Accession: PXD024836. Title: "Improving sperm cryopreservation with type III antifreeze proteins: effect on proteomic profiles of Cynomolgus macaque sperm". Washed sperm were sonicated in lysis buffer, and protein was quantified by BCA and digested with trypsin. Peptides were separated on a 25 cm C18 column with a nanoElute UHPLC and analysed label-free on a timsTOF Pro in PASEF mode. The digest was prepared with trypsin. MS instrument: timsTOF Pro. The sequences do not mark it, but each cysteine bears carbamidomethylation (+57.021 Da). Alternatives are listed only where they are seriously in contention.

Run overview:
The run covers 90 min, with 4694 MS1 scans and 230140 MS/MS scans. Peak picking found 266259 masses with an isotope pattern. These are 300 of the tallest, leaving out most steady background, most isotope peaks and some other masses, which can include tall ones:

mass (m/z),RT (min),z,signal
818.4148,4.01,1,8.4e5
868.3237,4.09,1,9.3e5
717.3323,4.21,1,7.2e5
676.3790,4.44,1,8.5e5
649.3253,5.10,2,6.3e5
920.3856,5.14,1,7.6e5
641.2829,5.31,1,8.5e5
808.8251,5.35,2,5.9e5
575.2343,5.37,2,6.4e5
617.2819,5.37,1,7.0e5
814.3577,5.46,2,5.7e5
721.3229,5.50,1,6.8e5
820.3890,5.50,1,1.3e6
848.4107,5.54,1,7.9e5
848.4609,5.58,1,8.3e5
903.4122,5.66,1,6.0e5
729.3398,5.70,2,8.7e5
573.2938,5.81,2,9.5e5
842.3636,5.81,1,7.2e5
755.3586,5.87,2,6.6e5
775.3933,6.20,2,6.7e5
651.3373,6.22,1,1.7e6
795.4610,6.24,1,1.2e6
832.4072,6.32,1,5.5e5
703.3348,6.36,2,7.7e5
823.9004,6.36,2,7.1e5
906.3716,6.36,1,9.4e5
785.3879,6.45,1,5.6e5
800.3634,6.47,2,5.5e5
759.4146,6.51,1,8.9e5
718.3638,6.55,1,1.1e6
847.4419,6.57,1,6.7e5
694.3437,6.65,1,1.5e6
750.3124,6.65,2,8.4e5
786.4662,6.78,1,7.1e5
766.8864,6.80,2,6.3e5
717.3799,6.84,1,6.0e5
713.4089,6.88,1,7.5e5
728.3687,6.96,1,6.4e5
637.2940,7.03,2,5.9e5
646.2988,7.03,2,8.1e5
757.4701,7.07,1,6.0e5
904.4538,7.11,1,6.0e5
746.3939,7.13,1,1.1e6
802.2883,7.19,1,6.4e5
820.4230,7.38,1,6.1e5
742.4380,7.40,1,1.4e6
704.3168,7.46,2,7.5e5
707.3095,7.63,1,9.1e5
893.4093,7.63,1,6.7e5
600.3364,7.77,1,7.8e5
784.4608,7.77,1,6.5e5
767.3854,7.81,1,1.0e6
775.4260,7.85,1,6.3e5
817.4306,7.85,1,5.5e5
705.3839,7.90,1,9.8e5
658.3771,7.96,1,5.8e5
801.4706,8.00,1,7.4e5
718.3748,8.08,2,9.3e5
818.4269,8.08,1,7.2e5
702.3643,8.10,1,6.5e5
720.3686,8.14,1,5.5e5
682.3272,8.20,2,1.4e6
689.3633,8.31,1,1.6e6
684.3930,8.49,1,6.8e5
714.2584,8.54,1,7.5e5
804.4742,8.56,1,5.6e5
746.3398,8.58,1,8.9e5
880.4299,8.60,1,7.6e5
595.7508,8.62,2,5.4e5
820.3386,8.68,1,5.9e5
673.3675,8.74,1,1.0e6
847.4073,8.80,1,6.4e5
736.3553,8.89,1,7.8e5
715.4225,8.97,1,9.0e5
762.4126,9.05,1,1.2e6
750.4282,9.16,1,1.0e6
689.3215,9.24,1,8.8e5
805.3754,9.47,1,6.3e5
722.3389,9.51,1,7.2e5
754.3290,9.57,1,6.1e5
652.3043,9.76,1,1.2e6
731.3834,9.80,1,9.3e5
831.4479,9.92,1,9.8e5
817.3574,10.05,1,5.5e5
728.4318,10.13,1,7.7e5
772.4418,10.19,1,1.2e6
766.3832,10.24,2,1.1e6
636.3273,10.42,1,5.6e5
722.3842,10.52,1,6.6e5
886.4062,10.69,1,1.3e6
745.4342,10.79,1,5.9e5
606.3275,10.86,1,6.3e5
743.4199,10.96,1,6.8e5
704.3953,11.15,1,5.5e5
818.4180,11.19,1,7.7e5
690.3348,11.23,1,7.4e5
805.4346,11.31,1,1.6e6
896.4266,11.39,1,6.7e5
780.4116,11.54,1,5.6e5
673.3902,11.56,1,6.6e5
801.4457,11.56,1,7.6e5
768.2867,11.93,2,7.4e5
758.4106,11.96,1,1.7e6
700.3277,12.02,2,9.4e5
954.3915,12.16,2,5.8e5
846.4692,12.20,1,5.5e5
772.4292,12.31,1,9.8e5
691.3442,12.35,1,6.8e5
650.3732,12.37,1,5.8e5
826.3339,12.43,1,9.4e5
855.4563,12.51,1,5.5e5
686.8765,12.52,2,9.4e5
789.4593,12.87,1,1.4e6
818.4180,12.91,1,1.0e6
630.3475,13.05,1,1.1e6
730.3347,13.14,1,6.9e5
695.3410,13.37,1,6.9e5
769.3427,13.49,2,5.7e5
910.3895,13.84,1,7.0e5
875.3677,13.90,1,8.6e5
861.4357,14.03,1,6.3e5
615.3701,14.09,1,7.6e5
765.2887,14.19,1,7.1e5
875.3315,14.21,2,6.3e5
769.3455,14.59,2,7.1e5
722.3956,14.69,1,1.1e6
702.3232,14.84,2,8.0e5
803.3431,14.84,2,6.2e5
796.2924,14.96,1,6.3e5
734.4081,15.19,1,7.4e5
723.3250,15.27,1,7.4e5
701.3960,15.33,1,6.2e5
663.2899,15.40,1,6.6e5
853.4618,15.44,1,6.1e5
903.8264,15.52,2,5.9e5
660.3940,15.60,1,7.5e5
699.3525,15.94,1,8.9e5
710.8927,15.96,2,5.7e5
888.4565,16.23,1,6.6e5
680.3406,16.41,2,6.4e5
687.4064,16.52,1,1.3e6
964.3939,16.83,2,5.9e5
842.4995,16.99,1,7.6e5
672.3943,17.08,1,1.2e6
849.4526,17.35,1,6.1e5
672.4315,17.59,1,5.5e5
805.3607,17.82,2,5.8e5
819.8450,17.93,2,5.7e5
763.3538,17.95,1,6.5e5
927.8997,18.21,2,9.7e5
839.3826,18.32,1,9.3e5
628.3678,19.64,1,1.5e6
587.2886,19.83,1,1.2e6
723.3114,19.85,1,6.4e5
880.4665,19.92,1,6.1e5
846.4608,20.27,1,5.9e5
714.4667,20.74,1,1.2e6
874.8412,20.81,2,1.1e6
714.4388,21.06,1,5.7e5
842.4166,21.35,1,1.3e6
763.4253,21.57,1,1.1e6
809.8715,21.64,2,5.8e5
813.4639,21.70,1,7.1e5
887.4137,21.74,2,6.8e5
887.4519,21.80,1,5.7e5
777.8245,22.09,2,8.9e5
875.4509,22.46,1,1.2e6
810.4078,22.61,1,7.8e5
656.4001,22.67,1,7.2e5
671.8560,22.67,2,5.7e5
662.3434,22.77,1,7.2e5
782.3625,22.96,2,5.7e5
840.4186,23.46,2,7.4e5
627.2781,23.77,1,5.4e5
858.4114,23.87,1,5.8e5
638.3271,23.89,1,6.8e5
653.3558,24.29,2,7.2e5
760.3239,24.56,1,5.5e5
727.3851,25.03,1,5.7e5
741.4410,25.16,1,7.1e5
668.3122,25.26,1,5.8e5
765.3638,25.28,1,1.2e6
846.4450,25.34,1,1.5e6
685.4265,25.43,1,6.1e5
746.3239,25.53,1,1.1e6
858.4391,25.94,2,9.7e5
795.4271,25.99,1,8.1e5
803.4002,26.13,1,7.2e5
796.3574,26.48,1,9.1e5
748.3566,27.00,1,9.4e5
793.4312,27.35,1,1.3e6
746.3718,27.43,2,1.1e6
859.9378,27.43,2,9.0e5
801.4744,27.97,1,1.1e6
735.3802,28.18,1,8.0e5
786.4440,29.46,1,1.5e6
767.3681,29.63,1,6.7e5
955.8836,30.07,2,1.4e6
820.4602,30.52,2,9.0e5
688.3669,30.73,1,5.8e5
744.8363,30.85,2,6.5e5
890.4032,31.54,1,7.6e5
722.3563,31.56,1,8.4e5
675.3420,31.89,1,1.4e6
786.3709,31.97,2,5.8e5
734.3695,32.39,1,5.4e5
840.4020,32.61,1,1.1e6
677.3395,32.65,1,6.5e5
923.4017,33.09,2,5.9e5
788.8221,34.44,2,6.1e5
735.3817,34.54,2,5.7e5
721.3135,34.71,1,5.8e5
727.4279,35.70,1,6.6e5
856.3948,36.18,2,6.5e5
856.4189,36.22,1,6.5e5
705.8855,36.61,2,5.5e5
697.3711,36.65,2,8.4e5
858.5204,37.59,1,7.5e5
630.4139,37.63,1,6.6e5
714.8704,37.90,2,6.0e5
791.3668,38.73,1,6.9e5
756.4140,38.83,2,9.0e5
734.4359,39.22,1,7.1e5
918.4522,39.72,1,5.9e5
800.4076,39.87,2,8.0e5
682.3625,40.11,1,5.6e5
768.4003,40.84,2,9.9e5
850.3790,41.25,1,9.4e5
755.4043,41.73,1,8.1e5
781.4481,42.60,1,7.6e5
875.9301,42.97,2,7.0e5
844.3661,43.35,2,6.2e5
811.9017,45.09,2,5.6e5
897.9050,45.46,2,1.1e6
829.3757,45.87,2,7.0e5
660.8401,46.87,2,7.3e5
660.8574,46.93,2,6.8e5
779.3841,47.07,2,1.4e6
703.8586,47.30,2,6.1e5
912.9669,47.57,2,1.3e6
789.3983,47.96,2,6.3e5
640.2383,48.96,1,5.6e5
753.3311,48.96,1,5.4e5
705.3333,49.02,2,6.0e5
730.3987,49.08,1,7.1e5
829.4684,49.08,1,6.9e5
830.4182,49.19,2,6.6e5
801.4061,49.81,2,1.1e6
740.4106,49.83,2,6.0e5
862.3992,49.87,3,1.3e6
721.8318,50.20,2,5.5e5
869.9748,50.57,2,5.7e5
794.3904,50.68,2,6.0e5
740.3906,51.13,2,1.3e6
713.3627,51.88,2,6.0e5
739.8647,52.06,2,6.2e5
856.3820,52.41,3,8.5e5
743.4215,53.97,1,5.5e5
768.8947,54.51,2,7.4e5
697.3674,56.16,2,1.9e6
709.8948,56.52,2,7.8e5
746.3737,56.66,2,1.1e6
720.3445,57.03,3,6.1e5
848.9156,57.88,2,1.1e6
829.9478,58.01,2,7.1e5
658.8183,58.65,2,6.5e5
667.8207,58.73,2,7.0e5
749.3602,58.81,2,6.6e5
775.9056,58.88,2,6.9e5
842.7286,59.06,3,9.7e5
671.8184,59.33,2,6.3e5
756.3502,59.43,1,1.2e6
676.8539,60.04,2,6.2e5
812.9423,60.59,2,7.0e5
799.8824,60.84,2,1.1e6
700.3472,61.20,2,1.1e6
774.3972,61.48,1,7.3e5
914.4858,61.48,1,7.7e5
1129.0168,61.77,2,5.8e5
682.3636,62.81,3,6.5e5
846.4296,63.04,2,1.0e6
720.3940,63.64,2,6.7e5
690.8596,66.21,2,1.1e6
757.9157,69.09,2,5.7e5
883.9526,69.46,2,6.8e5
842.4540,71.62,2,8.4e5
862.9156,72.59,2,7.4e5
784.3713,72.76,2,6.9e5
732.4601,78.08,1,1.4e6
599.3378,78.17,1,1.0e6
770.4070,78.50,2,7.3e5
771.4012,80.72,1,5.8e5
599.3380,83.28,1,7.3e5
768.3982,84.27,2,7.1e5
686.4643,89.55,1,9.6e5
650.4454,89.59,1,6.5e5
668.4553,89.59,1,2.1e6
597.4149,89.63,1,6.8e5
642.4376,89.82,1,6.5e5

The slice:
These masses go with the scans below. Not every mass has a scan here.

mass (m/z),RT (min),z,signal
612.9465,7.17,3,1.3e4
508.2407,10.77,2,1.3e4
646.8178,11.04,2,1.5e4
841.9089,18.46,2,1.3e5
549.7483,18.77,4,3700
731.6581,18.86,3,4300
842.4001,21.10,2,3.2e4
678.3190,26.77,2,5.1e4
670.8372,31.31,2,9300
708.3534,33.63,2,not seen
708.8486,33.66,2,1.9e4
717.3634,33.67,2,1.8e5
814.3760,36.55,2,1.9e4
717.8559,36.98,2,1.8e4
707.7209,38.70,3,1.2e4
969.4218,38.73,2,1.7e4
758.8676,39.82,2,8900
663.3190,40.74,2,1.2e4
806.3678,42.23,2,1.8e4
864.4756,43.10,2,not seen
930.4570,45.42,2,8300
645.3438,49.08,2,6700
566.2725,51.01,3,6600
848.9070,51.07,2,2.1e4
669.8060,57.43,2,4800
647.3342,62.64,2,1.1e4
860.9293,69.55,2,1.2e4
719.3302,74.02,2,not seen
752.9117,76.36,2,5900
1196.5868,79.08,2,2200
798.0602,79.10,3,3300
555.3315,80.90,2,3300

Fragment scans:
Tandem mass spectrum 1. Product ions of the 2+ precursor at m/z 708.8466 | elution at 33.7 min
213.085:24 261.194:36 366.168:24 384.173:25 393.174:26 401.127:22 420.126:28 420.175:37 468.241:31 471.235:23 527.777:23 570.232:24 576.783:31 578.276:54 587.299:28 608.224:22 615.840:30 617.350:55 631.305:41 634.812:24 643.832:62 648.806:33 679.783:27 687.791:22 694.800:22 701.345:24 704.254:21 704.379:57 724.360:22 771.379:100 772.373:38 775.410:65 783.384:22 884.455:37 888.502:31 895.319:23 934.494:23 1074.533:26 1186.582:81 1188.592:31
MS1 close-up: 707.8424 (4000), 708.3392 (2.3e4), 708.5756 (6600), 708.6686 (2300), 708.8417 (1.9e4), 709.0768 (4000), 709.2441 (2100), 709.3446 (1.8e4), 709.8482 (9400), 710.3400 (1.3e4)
Peak labels: 617.350 y5, 704.379 y6, 775.410 y7, 888.502 y8, 1186.582 y11, 527.777 y10-H2O++, 634.812 y12-NH3++
Possible sequences: {"MVNSN[-17.0265]LASVEELK": "20%", "MVN[-17.0265]SNLASVEELK": "20%", "something unlisted": "60%"}

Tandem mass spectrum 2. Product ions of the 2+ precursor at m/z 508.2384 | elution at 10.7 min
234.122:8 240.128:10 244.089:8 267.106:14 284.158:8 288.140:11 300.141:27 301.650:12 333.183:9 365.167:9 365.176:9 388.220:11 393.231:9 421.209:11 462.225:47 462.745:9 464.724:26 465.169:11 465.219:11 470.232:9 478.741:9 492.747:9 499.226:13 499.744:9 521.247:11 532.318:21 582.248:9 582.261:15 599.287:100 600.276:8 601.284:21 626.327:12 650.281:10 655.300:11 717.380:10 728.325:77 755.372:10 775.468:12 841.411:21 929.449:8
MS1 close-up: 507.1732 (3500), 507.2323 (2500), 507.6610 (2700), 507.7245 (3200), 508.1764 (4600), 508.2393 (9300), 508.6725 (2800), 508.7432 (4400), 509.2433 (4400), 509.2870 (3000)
Peak labels: 333.183 y3, 462.225 y4, 599.287 y5, 300.141 y5++, 728.325 y6, 841.411 y7, 421.209 y7++, 464.724 y8++, 582.261 y5-NH3, 499.226 p-H2O++, 267.106 int(EH)
Possible sequences: {"SSLEHESAR": "99%"}

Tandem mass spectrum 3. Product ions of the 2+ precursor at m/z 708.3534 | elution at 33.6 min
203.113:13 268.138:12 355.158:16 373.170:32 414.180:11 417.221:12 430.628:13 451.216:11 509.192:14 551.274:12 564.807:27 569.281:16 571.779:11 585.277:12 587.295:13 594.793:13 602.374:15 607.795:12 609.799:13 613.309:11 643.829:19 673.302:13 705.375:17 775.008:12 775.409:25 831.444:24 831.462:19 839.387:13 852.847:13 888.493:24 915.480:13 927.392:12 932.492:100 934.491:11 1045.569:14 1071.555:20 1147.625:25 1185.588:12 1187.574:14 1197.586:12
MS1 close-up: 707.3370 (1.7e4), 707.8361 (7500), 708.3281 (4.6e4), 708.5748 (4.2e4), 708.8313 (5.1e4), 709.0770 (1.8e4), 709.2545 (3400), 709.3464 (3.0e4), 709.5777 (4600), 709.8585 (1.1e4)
Peak labels: 775.409 y7, 888.493 y8, 1071.555 y10, 1185.588 y11
Possible sequences: {"MVNS[-18.0106]NLASVEELK": "40%", "something unlisted": "60%"}

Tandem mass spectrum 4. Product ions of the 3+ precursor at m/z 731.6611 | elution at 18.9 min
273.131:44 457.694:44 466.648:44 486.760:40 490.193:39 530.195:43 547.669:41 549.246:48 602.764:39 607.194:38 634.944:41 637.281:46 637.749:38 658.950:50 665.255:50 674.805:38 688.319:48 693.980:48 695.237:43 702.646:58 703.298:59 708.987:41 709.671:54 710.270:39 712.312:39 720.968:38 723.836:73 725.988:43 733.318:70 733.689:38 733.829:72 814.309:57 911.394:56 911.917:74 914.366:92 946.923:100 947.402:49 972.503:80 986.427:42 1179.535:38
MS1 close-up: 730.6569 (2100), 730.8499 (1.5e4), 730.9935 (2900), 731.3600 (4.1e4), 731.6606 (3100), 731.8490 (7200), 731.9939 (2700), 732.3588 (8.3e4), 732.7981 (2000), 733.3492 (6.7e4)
Peak labels: 914.366 y8, 457.694 y8++, 946.923 y18++, 986.427 b18-H2O++, 273.131 a2, 725.988 p-NH3+++
Possible sequences: {"NWAGTGHSLQQVTGHDHYNA": "30%", "something unlisted": "70%"}

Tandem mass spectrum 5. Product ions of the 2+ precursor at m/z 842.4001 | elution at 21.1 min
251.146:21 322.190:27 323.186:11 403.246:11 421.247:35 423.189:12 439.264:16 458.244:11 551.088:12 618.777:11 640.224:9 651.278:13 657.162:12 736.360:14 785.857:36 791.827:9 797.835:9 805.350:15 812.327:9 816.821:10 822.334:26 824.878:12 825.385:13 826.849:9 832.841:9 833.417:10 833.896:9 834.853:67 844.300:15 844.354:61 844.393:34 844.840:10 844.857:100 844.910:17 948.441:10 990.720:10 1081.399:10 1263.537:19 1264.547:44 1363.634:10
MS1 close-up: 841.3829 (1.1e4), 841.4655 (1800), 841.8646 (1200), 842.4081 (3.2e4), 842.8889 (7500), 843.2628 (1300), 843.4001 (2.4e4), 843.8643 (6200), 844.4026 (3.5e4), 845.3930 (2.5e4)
Peak labels: 948.441 y8, 1263.537 y11, 785.857 y14++, 251.146 b2, 322.190 b3, 421.247 b4, 736.360 b7, 403.246 b4-H2O, 833.896 p-NH3++
Possible sequences: {"LHAVN[+0.9840]AEECSVLQGR": "55%", "something unlisted": "45%"}

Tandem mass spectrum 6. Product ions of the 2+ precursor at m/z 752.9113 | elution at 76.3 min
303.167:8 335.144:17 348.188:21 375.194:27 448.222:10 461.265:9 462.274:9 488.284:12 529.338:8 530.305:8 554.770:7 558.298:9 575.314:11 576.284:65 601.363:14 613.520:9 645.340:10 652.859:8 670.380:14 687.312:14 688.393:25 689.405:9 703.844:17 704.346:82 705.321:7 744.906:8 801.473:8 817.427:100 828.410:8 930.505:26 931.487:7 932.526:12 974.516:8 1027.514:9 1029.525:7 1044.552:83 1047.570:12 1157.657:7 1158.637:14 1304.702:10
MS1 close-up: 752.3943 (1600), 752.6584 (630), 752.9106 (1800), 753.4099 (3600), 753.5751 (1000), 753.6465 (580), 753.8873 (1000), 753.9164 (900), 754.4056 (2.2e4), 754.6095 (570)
Peak labels: 335.144 y2, 448.222 y3, 576.284 y4, 704.346 y5, 817.427 y6, 930.505 y7, 1044.552 y8, 1157.657 y9, 1304.702 y10, 652.859 y10++, 348.188 b3, 461.265 b4, 575.314 b5, 688.393 b6, 801.473 b7, 687.312 y5-NH3, 1027.514 y8-NH3, 558.298 b5-NH3, 670.380 b6-H2O, 488.284 int(IFIN)
Possible sequences: {"SIFINLLQQICR": "99%"}

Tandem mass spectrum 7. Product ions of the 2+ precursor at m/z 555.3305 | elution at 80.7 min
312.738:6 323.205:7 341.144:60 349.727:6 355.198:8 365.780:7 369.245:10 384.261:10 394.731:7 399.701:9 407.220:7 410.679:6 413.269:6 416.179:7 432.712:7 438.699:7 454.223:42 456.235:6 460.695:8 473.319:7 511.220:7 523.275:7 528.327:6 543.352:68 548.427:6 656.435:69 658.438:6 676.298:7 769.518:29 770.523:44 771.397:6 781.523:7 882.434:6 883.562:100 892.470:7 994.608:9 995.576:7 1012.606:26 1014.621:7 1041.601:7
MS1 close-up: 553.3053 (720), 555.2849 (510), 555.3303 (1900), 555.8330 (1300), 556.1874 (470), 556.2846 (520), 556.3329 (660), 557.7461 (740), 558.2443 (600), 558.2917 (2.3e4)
Peak labels: 543.352 y5, 656.435 y6, 769.518 y7, 883.562 y8, 1012.606 y9, 341.144 b3, 454.223 b4, 384.261 y3-NH3, 995.576 y9-NH3, 369.245 int(LIAA)
Possible sequences: {"PENLIAALLR": "99%"}

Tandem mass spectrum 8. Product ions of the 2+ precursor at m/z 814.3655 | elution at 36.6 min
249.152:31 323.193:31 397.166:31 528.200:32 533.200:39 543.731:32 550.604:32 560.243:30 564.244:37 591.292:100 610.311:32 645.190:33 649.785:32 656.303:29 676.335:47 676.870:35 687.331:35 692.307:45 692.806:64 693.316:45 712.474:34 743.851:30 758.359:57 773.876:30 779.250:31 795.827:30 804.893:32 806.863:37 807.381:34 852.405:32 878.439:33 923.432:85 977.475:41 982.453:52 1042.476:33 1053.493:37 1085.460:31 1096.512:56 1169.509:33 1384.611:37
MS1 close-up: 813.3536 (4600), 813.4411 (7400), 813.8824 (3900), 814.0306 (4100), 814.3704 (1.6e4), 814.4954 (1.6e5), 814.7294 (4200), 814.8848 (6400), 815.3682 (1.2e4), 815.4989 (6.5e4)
Peak labels: 591.292 y5, 982.453 y8, 1053.493 y9, 692.307 y12++, 692.806 y12++ isotope
Possible sequences: {"IMSQDAM[+15.9949]MITDEVK": "55%", "IMSQDAMM[+15.9949]ITDEVK": "30%"}

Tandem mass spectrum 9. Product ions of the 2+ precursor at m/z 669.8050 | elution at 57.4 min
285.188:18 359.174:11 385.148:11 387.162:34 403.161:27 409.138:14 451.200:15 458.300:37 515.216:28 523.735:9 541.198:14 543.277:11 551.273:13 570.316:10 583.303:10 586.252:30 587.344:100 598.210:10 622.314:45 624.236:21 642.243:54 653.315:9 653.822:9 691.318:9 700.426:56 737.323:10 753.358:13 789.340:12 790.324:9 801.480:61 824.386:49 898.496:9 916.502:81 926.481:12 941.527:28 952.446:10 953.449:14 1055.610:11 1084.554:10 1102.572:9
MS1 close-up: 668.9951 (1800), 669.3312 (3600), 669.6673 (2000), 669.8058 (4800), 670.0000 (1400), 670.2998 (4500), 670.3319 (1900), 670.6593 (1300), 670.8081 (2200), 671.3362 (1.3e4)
Peak labels: 551.273 y4, 622.314 y5, 753.358 y6, 824.386 y7, 952.446 y8, 387.162 b3, 515.216 b4, 586.252 b5, 359.174 a3, 403.161 int(AMAE)
Possible sequences: {"[-17.0265]-QFQQAMAEFQK": "99%"}

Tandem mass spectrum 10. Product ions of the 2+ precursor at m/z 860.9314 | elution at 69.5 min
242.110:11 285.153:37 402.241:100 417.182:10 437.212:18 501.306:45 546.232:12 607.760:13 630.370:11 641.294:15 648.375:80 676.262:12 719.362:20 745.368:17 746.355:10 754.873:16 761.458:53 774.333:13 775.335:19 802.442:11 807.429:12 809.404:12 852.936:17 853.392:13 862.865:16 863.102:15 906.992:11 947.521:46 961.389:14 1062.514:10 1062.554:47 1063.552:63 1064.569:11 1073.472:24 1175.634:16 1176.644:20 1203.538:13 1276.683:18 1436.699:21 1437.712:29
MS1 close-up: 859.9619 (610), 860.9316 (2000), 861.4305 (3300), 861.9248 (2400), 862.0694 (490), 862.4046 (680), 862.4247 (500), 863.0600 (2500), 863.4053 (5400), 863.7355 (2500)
Peak labels: 402.241 y3, 501.306 y4, 648.375 y5, 761.458 y6, 947.521 y8, 1062.554 y9, 1175.634 y10, 1276.683 y11, 1436.699 y12, 285.153 b3, 546.232 b5, 774.333 b7, 1073.472 b10, 745.368 y13-H2O++, 641.294 b6-H2O, 1203.538 b11-NH3, 1176.644 y10 isotope, 1437.712 y12 isotope
Possible sequences: {"NVACTLDDALFVLNR": "99%"}

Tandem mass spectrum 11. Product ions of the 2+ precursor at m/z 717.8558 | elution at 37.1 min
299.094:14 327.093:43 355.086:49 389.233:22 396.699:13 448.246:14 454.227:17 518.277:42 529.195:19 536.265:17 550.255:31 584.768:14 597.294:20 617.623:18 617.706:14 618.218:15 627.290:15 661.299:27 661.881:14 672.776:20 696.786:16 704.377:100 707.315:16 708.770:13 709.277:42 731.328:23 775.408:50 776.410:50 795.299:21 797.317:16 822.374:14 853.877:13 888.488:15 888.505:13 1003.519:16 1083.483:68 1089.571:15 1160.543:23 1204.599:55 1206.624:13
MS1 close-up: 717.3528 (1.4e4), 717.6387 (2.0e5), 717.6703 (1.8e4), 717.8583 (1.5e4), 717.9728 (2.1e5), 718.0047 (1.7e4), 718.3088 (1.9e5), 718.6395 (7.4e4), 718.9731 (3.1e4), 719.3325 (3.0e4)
Peak labels: 389.233 y3, 518.277 y4, 704.377 y6, 775.408 y7, 888.505 y8, 1003.519 y9, 1204.599 y11, 731.328 b7, 529.195 b5-H2O, 776.410 y7 isotope
Possible sequences: {"MVNSN[+0.9840]LASVEELK": "55%", "MVN[+0.9840]SNLASVEELK": "45%"}

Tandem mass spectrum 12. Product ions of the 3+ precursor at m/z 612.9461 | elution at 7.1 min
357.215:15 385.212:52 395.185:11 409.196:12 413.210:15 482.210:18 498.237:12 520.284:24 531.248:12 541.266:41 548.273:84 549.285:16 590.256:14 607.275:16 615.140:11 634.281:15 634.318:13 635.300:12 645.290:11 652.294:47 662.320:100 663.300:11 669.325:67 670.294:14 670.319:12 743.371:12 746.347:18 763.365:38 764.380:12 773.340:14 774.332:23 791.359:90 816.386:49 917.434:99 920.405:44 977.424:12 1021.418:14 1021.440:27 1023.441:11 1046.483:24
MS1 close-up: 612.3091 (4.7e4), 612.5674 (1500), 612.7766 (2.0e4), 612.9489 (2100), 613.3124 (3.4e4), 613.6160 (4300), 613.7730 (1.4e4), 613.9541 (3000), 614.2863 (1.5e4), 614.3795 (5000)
Peak labels: 413.210 y3, 541.266 y4, 669.325 y5, 816.386 y6, 917.434 y7, 1046.483 y8, 645.290 y10++, 385.212 b3, 548.273 b4, 662.320 b5, 791.359 b6, 920.405 b7, 1021.440 b8, 652.294 y5-NH3, 531.248 b4-NH3, 773.340 b6-H2O, 774.332 b6-NH3, 357.215 a3, 520.284 a4, 763.365 a6, 607.275 p-NH3+++
Possible sequences: {"REVYNEETFQQEHK": "99%"}

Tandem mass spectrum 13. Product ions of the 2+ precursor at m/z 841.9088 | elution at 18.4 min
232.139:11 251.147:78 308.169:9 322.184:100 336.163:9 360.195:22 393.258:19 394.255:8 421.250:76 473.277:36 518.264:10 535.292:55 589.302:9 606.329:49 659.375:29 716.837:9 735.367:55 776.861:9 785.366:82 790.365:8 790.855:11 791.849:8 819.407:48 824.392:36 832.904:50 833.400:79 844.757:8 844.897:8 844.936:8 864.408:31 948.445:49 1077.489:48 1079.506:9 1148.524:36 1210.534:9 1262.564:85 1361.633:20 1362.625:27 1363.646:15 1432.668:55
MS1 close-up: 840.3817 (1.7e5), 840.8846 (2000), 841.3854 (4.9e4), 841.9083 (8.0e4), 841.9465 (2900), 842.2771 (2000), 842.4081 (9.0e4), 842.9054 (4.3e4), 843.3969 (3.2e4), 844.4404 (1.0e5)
Peak labels: 232.139 y2, 360.195 y3, 473.277 y4, 659.375 y6, 819.407 y7, 948.445 y8, 1077.489 y9, 1148.524 y10, 1262.564 y11, 1361.633 y12, 1432.668 y13, 716.837 y13++, 785.366 y14++, 251.147 b2, 322.184 b3, 421.250 b4, 535.292 b5, 606.329 b6, 735.367 b7, 864.408 b8, 1210.534 b11, 518.264 b5-NH3, 589.302 b6-NH3, 393.258 a4, 832.904 p-H2O++, 833.400 p-NH3++, 308.169 int(HAV), 1362.625 y12 isotope
Possible sequences: {"LHAVNAEECSVLQGR": "99%"}

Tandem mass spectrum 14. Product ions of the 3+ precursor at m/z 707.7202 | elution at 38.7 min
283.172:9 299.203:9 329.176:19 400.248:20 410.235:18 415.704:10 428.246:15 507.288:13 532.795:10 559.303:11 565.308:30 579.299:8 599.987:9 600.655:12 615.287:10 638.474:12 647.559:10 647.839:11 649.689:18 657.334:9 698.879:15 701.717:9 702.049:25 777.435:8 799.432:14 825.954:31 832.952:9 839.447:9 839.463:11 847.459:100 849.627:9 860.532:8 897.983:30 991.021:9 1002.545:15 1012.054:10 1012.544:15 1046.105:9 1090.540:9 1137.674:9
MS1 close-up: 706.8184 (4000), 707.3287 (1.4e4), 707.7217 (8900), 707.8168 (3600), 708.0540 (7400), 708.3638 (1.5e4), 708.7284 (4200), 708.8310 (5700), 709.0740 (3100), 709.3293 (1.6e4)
Peak labels: none
Possible sequences: not identified

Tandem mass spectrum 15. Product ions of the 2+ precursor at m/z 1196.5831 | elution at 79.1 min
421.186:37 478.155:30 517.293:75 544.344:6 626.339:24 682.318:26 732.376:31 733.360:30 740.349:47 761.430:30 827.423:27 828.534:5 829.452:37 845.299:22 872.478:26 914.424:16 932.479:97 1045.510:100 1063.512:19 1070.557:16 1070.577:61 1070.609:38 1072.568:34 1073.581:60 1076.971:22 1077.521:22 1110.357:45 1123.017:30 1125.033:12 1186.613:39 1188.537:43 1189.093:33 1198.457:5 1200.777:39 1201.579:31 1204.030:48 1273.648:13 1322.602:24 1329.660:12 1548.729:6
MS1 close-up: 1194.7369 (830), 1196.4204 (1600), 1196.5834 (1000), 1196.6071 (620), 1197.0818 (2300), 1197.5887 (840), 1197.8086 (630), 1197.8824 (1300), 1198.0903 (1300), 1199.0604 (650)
Peak labels: 517.293 y5, 872.478 y8, 1070.577 y10, 1329.660 y13, 732.376 b6, 932.479 b8, 1063.512 b9, 1322.602 b12, 1045.510 b9-H2O, 421.186 int(ICF)
Possible sequences: {"TPLICFLSMGSDPTNQIDALAK": "90%"}

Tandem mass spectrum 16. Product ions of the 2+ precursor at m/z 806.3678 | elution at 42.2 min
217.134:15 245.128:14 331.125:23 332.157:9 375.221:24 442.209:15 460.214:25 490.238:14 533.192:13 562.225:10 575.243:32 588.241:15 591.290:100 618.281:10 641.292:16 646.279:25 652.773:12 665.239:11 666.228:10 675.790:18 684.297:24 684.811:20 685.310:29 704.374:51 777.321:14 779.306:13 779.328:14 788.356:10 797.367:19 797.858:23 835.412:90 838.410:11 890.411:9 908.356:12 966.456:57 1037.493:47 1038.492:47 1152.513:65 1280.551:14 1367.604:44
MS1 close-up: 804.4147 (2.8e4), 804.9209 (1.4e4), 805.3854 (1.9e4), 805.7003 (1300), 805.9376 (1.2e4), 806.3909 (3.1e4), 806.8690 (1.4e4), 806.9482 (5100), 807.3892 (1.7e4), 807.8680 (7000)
Peak labels: 375.221 y3, 490.238 y4, 591.290 y5, 704.374 y6, 835.412 y7, 966.456 y8, 1037.493 y9, 1152.513 y10, 1367.604 y12, 684.297 y12++, 245.128 b2, 332.157 b3, 460.214 b4, 575.243 b5, 646.279 b6, 777.321 b7, 908.356 b8, 675.790 y12-NH3++, 442.209 b4-H2O, 217.134 a2, 618.281 a6, 797.367 p-H2O++, 797.858 p-NH3++, 1038.492 y9 isotope
Possible sequences: {"IMSQDAMMITDEVK": "99%"}

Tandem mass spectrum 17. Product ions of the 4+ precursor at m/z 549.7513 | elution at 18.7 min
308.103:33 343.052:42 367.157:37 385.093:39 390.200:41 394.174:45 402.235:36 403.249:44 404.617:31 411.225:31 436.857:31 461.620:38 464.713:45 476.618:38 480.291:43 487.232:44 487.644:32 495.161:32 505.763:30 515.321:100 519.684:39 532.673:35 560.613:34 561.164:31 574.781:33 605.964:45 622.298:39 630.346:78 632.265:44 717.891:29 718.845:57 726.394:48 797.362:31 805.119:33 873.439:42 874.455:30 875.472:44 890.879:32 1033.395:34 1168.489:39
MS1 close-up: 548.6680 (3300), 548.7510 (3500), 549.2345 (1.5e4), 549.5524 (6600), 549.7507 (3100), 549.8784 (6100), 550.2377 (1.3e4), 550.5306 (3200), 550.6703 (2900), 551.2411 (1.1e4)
Peak labels: 726.394 y6, 505.763 y8++, 718.845 y12++, 605.964 y15+++, 1168.489 b10-H2O
Possible sequences: {"GCYHLETSTHHFLSHVDR": "35%", "something unlisted": "65%"}

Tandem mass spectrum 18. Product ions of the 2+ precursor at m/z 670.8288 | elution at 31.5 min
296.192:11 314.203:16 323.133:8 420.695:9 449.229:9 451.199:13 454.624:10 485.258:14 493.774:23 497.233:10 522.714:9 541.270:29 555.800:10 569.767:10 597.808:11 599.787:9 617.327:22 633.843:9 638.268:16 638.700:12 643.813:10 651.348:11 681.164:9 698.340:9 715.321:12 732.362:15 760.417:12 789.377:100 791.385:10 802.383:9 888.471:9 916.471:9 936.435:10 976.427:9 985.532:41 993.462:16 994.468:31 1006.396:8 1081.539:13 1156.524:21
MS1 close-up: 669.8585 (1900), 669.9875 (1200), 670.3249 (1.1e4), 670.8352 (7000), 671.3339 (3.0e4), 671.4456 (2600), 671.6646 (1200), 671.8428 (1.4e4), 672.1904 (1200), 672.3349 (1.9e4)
Peak labels: 617.327 y5, 732.362 y6, 789.377 y7, 936.435 y8, 993.462 y9, 497.233 y9++, 1156.524 y10, 715.321 y6-NH3, 976.427 y9-NH3, 569.767 y10-H2O++
Possible sequences: {"AIYGFGDQSNLR": "99%"}

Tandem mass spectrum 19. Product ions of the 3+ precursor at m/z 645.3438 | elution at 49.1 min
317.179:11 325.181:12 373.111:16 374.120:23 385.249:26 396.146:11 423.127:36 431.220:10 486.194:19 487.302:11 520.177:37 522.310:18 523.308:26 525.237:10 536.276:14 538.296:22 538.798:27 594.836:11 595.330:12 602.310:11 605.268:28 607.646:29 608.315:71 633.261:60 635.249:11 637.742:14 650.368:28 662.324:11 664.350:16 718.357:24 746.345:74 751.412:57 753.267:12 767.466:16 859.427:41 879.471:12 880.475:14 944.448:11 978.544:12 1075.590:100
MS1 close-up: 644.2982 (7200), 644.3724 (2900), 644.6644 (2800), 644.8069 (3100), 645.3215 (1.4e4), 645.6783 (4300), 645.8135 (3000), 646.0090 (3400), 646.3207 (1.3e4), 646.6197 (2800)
Peak labels: 385.249 y3, 522.310 y4, 650.368 y5, 751.412 y6, 879.471 y7, 978.544 y8, 1075.590 y9, 538.296 y9++, 594.836 y10++, 607.646 y15+++, 486.194 b4, 633.261 b5, 746.345 b6, 859.427 b7, 317.179 y5-NH3++, 605.268 a5, 325.181 int(PVQ), 373.111 int(PCD), 423.127 int(CDF), 520.177 int(PCDF), 538.798 y9++ isotope
Possible sequences: {"IPCDFLIPVQTQHPIR": "99%"}

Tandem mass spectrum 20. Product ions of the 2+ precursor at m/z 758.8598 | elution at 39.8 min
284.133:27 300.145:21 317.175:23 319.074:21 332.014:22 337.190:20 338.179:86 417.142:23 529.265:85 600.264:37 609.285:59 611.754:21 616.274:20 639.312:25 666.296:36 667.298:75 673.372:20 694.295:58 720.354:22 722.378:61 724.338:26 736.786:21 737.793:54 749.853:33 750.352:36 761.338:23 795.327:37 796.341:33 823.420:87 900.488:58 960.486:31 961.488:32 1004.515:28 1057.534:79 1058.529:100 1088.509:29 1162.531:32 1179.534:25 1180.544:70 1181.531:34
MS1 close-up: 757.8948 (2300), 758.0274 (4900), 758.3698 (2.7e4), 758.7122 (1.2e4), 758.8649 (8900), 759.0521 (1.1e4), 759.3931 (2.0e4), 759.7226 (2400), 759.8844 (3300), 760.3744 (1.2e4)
Peak labels: 338.179 y2, 722.378 y6, 823.420 y7, 960.486 y8, 1057.534 y9, 529.265 y9++, 609.285 y10++, 694.295 b6, 1179.534 b11, 666.296 a6, 749.853 p-H2O++, 750.352 p-NH3++, 961.488 y8 isotope, 1058.529 y9 isotope
Possible sequences: {"AIDCPHTGIVDYR": "99%"}

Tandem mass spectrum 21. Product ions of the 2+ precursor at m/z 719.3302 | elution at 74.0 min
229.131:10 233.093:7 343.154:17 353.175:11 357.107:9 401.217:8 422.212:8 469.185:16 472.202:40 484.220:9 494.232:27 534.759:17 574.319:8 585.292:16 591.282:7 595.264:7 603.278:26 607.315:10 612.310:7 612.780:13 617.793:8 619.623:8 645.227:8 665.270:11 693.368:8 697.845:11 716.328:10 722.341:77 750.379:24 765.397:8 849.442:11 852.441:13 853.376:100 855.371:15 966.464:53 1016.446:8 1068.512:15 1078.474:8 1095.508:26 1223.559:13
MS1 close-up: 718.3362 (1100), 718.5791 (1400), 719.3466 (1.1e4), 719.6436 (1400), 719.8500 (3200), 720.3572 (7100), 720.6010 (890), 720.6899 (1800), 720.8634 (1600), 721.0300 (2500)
Peak labels: 494.232 y4, 607.315 y5, 722.341 y6, 853.376 y7, 966.464 y8, 1095.508 y9, 1223.559 y10, 343.154 b3, 472.202 b4, 585.292 b5, 716.328 b6, 1078.474 y9-NH3, 603.278 y10-H2O++
Possible sequences: {"DVQELMDIFGDR": "99%"}

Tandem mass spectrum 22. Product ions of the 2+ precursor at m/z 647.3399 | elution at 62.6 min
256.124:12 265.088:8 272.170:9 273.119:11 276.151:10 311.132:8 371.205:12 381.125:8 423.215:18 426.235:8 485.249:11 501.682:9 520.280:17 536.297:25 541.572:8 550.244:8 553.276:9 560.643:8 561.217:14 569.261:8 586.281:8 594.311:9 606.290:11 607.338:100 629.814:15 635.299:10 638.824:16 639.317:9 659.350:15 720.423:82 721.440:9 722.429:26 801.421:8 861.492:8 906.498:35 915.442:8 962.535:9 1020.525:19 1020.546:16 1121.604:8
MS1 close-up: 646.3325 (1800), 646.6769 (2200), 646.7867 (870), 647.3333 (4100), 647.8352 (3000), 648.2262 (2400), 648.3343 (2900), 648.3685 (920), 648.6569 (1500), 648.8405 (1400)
Peak labels: 276.151 y2, 423.215 y3, 536.297 y4, 607.338 y5, 720.423 y6, 906.498 y7, 1020.546 y8, 1121.604 y9, 256.124 b3-H2O, 638.824 p-NH3++, 371.205 int(WIA), 485.249 int(NWIA)
Possible sequences: {"ATTNWIALFEK": "99%"}

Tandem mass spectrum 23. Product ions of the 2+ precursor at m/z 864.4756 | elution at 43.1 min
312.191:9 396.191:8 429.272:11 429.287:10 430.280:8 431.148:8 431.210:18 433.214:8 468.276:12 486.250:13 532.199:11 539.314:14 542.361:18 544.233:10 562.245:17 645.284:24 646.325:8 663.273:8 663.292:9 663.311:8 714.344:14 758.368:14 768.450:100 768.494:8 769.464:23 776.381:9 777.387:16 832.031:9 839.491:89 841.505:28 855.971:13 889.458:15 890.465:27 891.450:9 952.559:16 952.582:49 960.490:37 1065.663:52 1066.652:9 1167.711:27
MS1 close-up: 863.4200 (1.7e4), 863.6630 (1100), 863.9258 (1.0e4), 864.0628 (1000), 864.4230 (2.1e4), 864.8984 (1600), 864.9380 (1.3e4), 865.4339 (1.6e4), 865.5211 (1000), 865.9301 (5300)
Peak labels: 429.287 y4, 542.361 y5, 768.450 y7, 839.491 y8, 952.582 y9, 1065.663 y10, 431.210 b4, 562.245 b5, 663.311 b6, 776.381 b7, 889.458 b8, 960.490 b9, 468.276 y9-NH3++, 544.233 b5-H2O, 645.284 b6-H2O, 758.368 b7-H2O, 855.971 p-NH3++
Possible sequences: {"LTSEMTLLAPEIKPGK": "99%"}

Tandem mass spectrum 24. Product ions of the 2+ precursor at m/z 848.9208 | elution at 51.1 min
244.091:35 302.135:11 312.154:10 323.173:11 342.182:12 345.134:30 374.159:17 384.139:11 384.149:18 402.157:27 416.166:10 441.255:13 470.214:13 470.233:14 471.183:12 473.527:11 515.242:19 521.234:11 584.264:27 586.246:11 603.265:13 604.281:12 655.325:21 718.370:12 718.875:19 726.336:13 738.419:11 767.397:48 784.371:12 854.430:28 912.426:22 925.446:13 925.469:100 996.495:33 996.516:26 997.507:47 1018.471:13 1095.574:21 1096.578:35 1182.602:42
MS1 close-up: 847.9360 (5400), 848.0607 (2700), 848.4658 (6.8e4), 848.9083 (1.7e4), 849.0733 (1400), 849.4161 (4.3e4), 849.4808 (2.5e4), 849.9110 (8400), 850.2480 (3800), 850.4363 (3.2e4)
Peak labels: 767.397 y7, 854.430 y8, 925.469 y9, 996.516 y10, 1095.574 y11, 1182.602 y12, 244.091 b2, 345.134 b3, 402.157 b4, 515.242 b5, 718.370 y15-H2O++, 718.875 y15-NH3++, 384.149 b4-H2O, 584.264 b6-H2O, 912.426 b10-H2O
Possible sequences: {"NETGLSVAASSLFTSGR": "99%"}

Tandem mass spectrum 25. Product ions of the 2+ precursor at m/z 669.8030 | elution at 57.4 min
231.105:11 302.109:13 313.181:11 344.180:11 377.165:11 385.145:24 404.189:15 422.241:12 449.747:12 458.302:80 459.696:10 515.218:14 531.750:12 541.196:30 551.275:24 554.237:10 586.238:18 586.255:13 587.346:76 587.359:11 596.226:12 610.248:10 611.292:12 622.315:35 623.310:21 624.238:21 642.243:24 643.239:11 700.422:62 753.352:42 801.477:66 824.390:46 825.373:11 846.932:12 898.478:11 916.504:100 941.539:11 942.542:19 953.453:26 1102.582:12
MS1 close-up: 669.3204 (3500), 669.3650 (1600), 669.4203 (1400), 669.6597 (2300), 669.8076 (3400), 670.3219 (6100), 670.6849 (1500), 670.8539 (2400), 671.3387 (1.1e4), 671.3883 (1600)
The same precursor as scan 9 and at about the same time. The peaks in common include that scan's b4, b5, y4, y5, y6 and y7.
Peak labels: 551.275 y4, 622.315 y5, 753.352 y6, 824.390 y7, 515.218 b4, 586.255 b5, 404.189 y7-NH3++, 531.750 y9-H2O++
Possible sequences: {"[-17.0265]-QFQQAMAEFQK": "99%"}

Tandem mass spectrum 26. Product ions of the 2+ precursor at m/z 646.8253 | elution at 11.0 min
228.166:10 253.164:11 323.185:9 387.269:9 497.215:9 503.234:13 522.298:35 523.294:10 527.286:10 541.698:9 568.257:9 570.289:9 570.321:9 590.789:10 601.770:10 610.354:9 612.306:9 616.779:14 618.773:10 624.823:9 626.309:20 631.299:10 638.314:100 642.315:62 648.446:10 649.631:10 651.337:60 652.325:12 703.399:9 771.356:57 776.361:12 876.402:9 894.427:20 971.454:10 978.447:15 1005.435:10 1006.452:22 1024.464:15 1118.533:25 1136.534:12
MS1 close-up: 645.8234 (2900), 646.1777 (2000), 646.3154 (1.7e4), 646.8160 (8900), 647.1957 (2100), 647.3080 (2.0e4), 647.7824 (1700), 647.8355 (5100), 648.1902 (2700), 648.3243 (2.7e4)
Peak labels: 522.298 y4, 651.337 y5, 894.427 y7, 1136.534 y9, 527.286 b4, 642.315 b5, 771.356 b6, 1005.435 b8, 503.234 b8++, 1118.533 b9, 876.402 y7-H2O, 1006.452 y8-NH3, 253.164 b2-NH3, 638.314 p-NH3++
Possible sequences: {"RLEQDEYALR": "99%"}

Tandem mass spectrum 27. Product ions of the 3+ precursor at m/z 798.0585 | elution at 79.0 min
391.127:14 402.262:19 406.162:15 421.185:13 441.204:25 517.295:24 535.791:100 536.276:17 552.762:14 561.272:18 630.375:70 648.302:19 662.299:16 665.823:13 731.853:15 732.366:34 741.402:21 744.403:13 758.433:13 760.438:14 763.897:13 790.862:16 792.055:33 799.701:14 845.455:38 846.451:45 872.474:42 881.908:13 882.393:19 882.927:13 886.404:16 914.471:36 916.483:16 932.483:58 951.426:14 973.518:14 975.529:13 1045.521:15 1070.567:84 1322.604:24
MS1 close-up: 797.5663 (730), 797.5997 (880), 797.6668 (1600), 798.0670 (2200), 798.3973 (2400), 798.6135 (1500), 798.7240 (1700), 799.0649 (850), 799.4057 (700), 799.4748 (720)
Same neutral mass as scan 15, at another charge and at about the same time. Shared peaks include scan 15's b6, b8, b12, y5, y8 and y10.
Peak labels: 402.262 y4, 517.295 y5, 630.375 y6, 758.433 y7, 872.474 y8, 973.518 y9, 1070.567 y10, 535.791 y10++, 732.366 b6, 845.455 b7, 932.483 b8, 1322.604 b12, 741.402 y7-NH3, 914.471 b8-H2O, 1045.521 b9-H2O, 792.055 p-H2O+++, 391.127 int(MGSD), 421.185 int(ICF), 441.204 int(PTNQ), 744.403 int(PLICFL)
Possible sequences: {"TPLICFLSMGSDPTNQIDALAK": "90%"}

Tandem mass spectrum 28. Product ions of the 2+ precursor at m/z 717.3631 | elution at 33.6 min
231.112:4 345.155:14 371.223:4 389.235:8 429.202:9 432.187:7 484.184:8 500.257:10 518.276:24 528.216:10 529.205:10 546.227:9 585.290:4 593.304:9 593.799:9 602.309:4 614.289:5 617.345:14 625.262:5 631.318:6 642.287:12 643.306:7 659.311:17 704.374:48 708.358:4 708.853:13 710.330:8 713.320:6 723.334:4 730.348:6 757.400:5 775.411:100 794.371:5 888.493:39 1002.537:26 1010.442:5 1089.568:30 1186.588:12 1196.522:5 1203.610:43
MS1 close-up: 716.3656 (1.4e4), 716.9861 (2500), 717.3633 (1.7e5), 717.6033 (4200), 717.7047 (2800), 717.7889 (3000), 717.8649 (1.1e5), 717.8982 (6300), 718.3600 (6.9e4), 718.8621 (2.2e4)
Peak labels: 389.235 y3, 518.276 y4, 617.345 y5, 704.374 y6, 775.411 y7, 888.493 y8, 1002.537 y9, 1089.568 y10, 1203.610 y11, 602.309 y11++, 231.112 b2, 345.155 b3, 432.187 b4, 546.227 b5, 659.311 b6, 730.348 b7, 371.223 y3-H2O, 757.400 y7-H2O, 1186.588 y11-NH3, 593.304 y11-H2O++, 593.799 y11-NH3++, 528.216 b5-H2O, 529.205 b5-NH3, 642.287 b6-NH3, 713.320 b7-NH3, 631.318 a6, 708.358 p-H2O++, 708.853 p-NH3++, 429.202 int(NSNL)
Possible sequences: {"MVNSNLASVEELK": "99%"}

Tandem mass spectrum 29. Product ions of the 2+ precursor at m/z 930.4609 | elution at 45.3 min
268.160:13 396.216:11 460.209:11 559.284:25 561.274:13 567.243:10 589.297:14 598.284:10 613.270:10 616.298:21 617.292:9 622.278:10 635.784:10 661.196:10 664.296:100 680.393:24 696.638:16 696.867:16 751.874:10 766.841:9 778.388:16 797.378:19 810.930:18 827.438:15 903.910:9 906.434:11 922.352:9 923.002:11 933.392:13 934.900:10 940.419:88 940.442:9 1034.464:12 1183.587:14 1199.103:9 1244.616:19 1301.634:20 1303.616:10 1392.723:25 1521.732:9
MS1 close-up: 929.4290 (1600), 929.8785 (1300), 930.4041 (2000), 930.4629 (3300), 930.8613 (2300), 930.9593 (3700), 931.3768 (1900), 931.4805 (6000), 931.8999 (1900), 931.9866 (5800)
Peak labels: 567.243 y4, 664.296 y5, 1034.464 y8, 1244.616 y10, 1301.634 y11, 1521.732 y13, 268.160 b3, 396.216 b5, 559.284 b6, 616.298 b7, 598.284 b7-H2O
Possible sequences: {"PAVAGYGPIEQLPDYNR": "90%"}

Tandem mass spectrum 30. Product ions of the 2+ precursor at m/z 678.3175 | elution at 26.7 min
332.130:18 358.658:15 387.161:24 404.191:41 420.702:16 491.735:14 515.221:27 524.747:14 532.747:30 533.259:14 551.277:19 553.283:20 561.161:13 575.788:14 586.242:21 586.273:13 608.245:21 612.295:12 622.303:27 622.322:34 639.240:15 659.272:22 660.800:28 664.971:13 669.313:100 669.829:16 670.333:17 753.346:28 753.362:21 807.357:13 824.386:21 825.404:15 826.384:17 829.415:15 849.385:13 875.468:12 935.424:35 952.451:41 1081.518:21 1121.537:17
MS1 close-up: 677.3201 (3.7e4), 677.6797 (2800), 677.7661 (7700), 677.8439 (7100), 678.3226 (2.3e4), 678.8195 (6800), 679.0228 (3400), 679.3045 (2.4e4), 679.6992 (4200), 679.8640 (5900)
Compared with scan 9, the neutral mass is about 17.03 Da heavier. Recurring here: that scan's y4, y5, y6, y7 and y8. Shifted by that mass: that scan's b3 to 404.191.
Peak labels: 551.277 y4, 622.322 y5, 753.362 y6, 824.386 y7, 952.451 y8, 404.191 b3, 807.357 y7-NH3, 935.424 y8-NH3, 387.161 b3-NH3, 515.221 b4-NH3, 586.273 b5-NH3, 669.313 p-H2O++
Possible sequences: {"QFQQAMAEFQK": "99%"}

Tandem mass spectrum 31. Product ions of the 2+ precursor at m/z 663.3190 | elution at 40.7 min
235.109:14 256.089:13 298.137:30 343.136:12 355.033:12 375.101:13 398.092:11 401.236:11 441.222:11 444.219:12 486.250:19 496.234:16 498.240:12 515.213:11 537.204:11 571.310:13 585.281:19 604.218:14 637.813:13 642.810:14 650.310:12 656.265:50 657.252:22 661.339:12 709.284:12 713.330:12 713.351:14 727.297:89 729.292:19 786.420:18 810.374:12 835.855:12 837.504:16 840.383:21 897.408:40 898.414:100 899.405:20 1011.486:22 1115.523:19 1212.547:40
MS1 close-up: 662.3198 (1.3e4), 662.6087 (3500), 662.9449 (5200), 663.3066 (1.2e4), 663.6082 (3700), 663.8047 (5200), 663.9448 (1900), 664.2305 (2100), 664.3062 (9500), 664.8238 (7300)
Peak labels: 496.234 y4, 656.265 y5, 727.297 y6, 840.383 y7, 897.408 y8, 1212.547 y11, 486.250 b5, 709.284 y6-H2O, 298.137 b3-H2O
Possible sequences: {"ISDLGLACDFSK": "99%"}

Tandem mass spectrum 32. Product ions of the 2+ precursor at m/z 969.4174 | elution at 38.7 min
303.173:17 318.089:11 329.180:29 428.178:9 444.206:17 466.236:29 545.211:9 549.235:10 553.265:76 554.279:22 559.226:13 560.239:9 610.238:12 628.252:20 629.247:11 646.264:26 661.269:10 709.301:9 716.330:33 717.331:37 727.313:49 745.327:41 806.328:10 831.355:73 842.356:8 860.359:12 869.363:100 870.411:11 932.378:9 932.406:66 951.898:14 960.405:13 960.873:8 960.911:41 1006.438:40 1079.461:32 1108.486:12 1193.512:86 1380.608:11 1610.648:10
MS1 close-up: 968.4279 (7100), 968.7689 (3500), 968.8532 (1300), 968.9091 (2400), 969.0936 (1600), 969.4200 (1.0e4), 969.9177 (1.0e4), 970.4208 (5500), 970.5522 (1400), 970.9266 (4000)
Peak labels: 303.173 y2, 466.236 y3, 553.265 y4, 716.330 y5, 831.355 y6, 932.406 y7, 1079.461 y8, 1193.512 y9, 869.363 y14++, 329.180 b3, 444.206 b4, 559.226 b5, 646.264 b6, 745.327 b7, 1006.438 b9, 860.359 y14-H2O++, 628.252 b6-H2O, 629.247 b6-NH3, 727.313 b7-H2O, 842.356 b8-NH3, 717.331 a7, 960.405 p-H2O++, 960.911 p-NH3++, 318.089 int(DDS)
Possible sequences: {"SIQDDSVNFTDYSYQR": "99%"}

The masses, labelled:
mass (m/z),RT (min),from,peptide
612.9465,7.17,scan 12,REVYNEETFQQEHK
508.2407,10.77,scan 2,SSLEHESAR
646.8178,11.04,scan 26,RLEQDEYALR
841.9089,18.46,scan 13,LHAVNAEECSVLQGR
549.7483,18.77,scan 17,GCYHLETSTHHFLSHVDR (only a guess)
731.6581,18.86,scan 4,NWAGTGHSLQQVTGHDHYNA (only a guess)
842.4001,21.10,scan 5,LHAVN[+0.9840]AEECSVLQGR (uncertain)
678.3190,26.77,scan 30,QFQQAMAEFQK
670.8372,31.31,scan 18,AIYGFGDQSNLR
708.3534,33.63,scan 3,MVNS[-18.0106]NLASVEELK (only a guess)
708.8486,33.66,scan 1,MVNSN[-17.0265]LASVEELK (only a guess)
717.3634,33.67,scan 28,MVNSNLASVEELK
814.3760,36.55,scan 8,IMSQDAM[+15.9949]MITDEVK (site uncertain)
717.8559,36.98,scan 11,MVNSN[+0.9840]LASVEELK (site uncertain)
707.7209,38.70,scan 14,unknown
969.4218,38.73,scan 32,SIQDDSVNFTDYSYQR
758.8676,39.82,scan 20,AIDCPHTGIVDYR
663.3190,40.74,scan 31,ISDLGLACDFSK
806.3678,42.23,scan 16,IMSQDAMMITDEVK
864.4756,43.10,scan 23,LTSEMTLLAPEIKPGK
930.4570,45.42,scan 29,PAVAGYGPIEQLPDYNR
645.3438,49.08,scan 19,IPCDFLIPVQTQHPIR
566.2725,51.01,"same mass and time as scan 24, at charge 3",NETGLSVAASSLFTSGR
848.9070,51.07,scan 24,NETGLSVAASSLFTSGR
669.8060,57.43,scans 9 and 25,[-17.0265]-QFQQAMAEFQK
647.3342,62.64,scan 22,ATTNWIALFEK
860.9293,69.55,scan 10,NVACTLDDALFVLNR
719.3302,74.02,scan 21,DVQELMDIFGDR
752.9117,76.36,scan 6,SIFINLLQQICR
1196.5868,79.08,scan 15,TPLICFLSMGSDPTNQIDALAK
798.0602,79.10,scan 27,TPLICFLSMGSDPTNQIDALAK
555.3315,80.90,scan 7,PENLIAALLR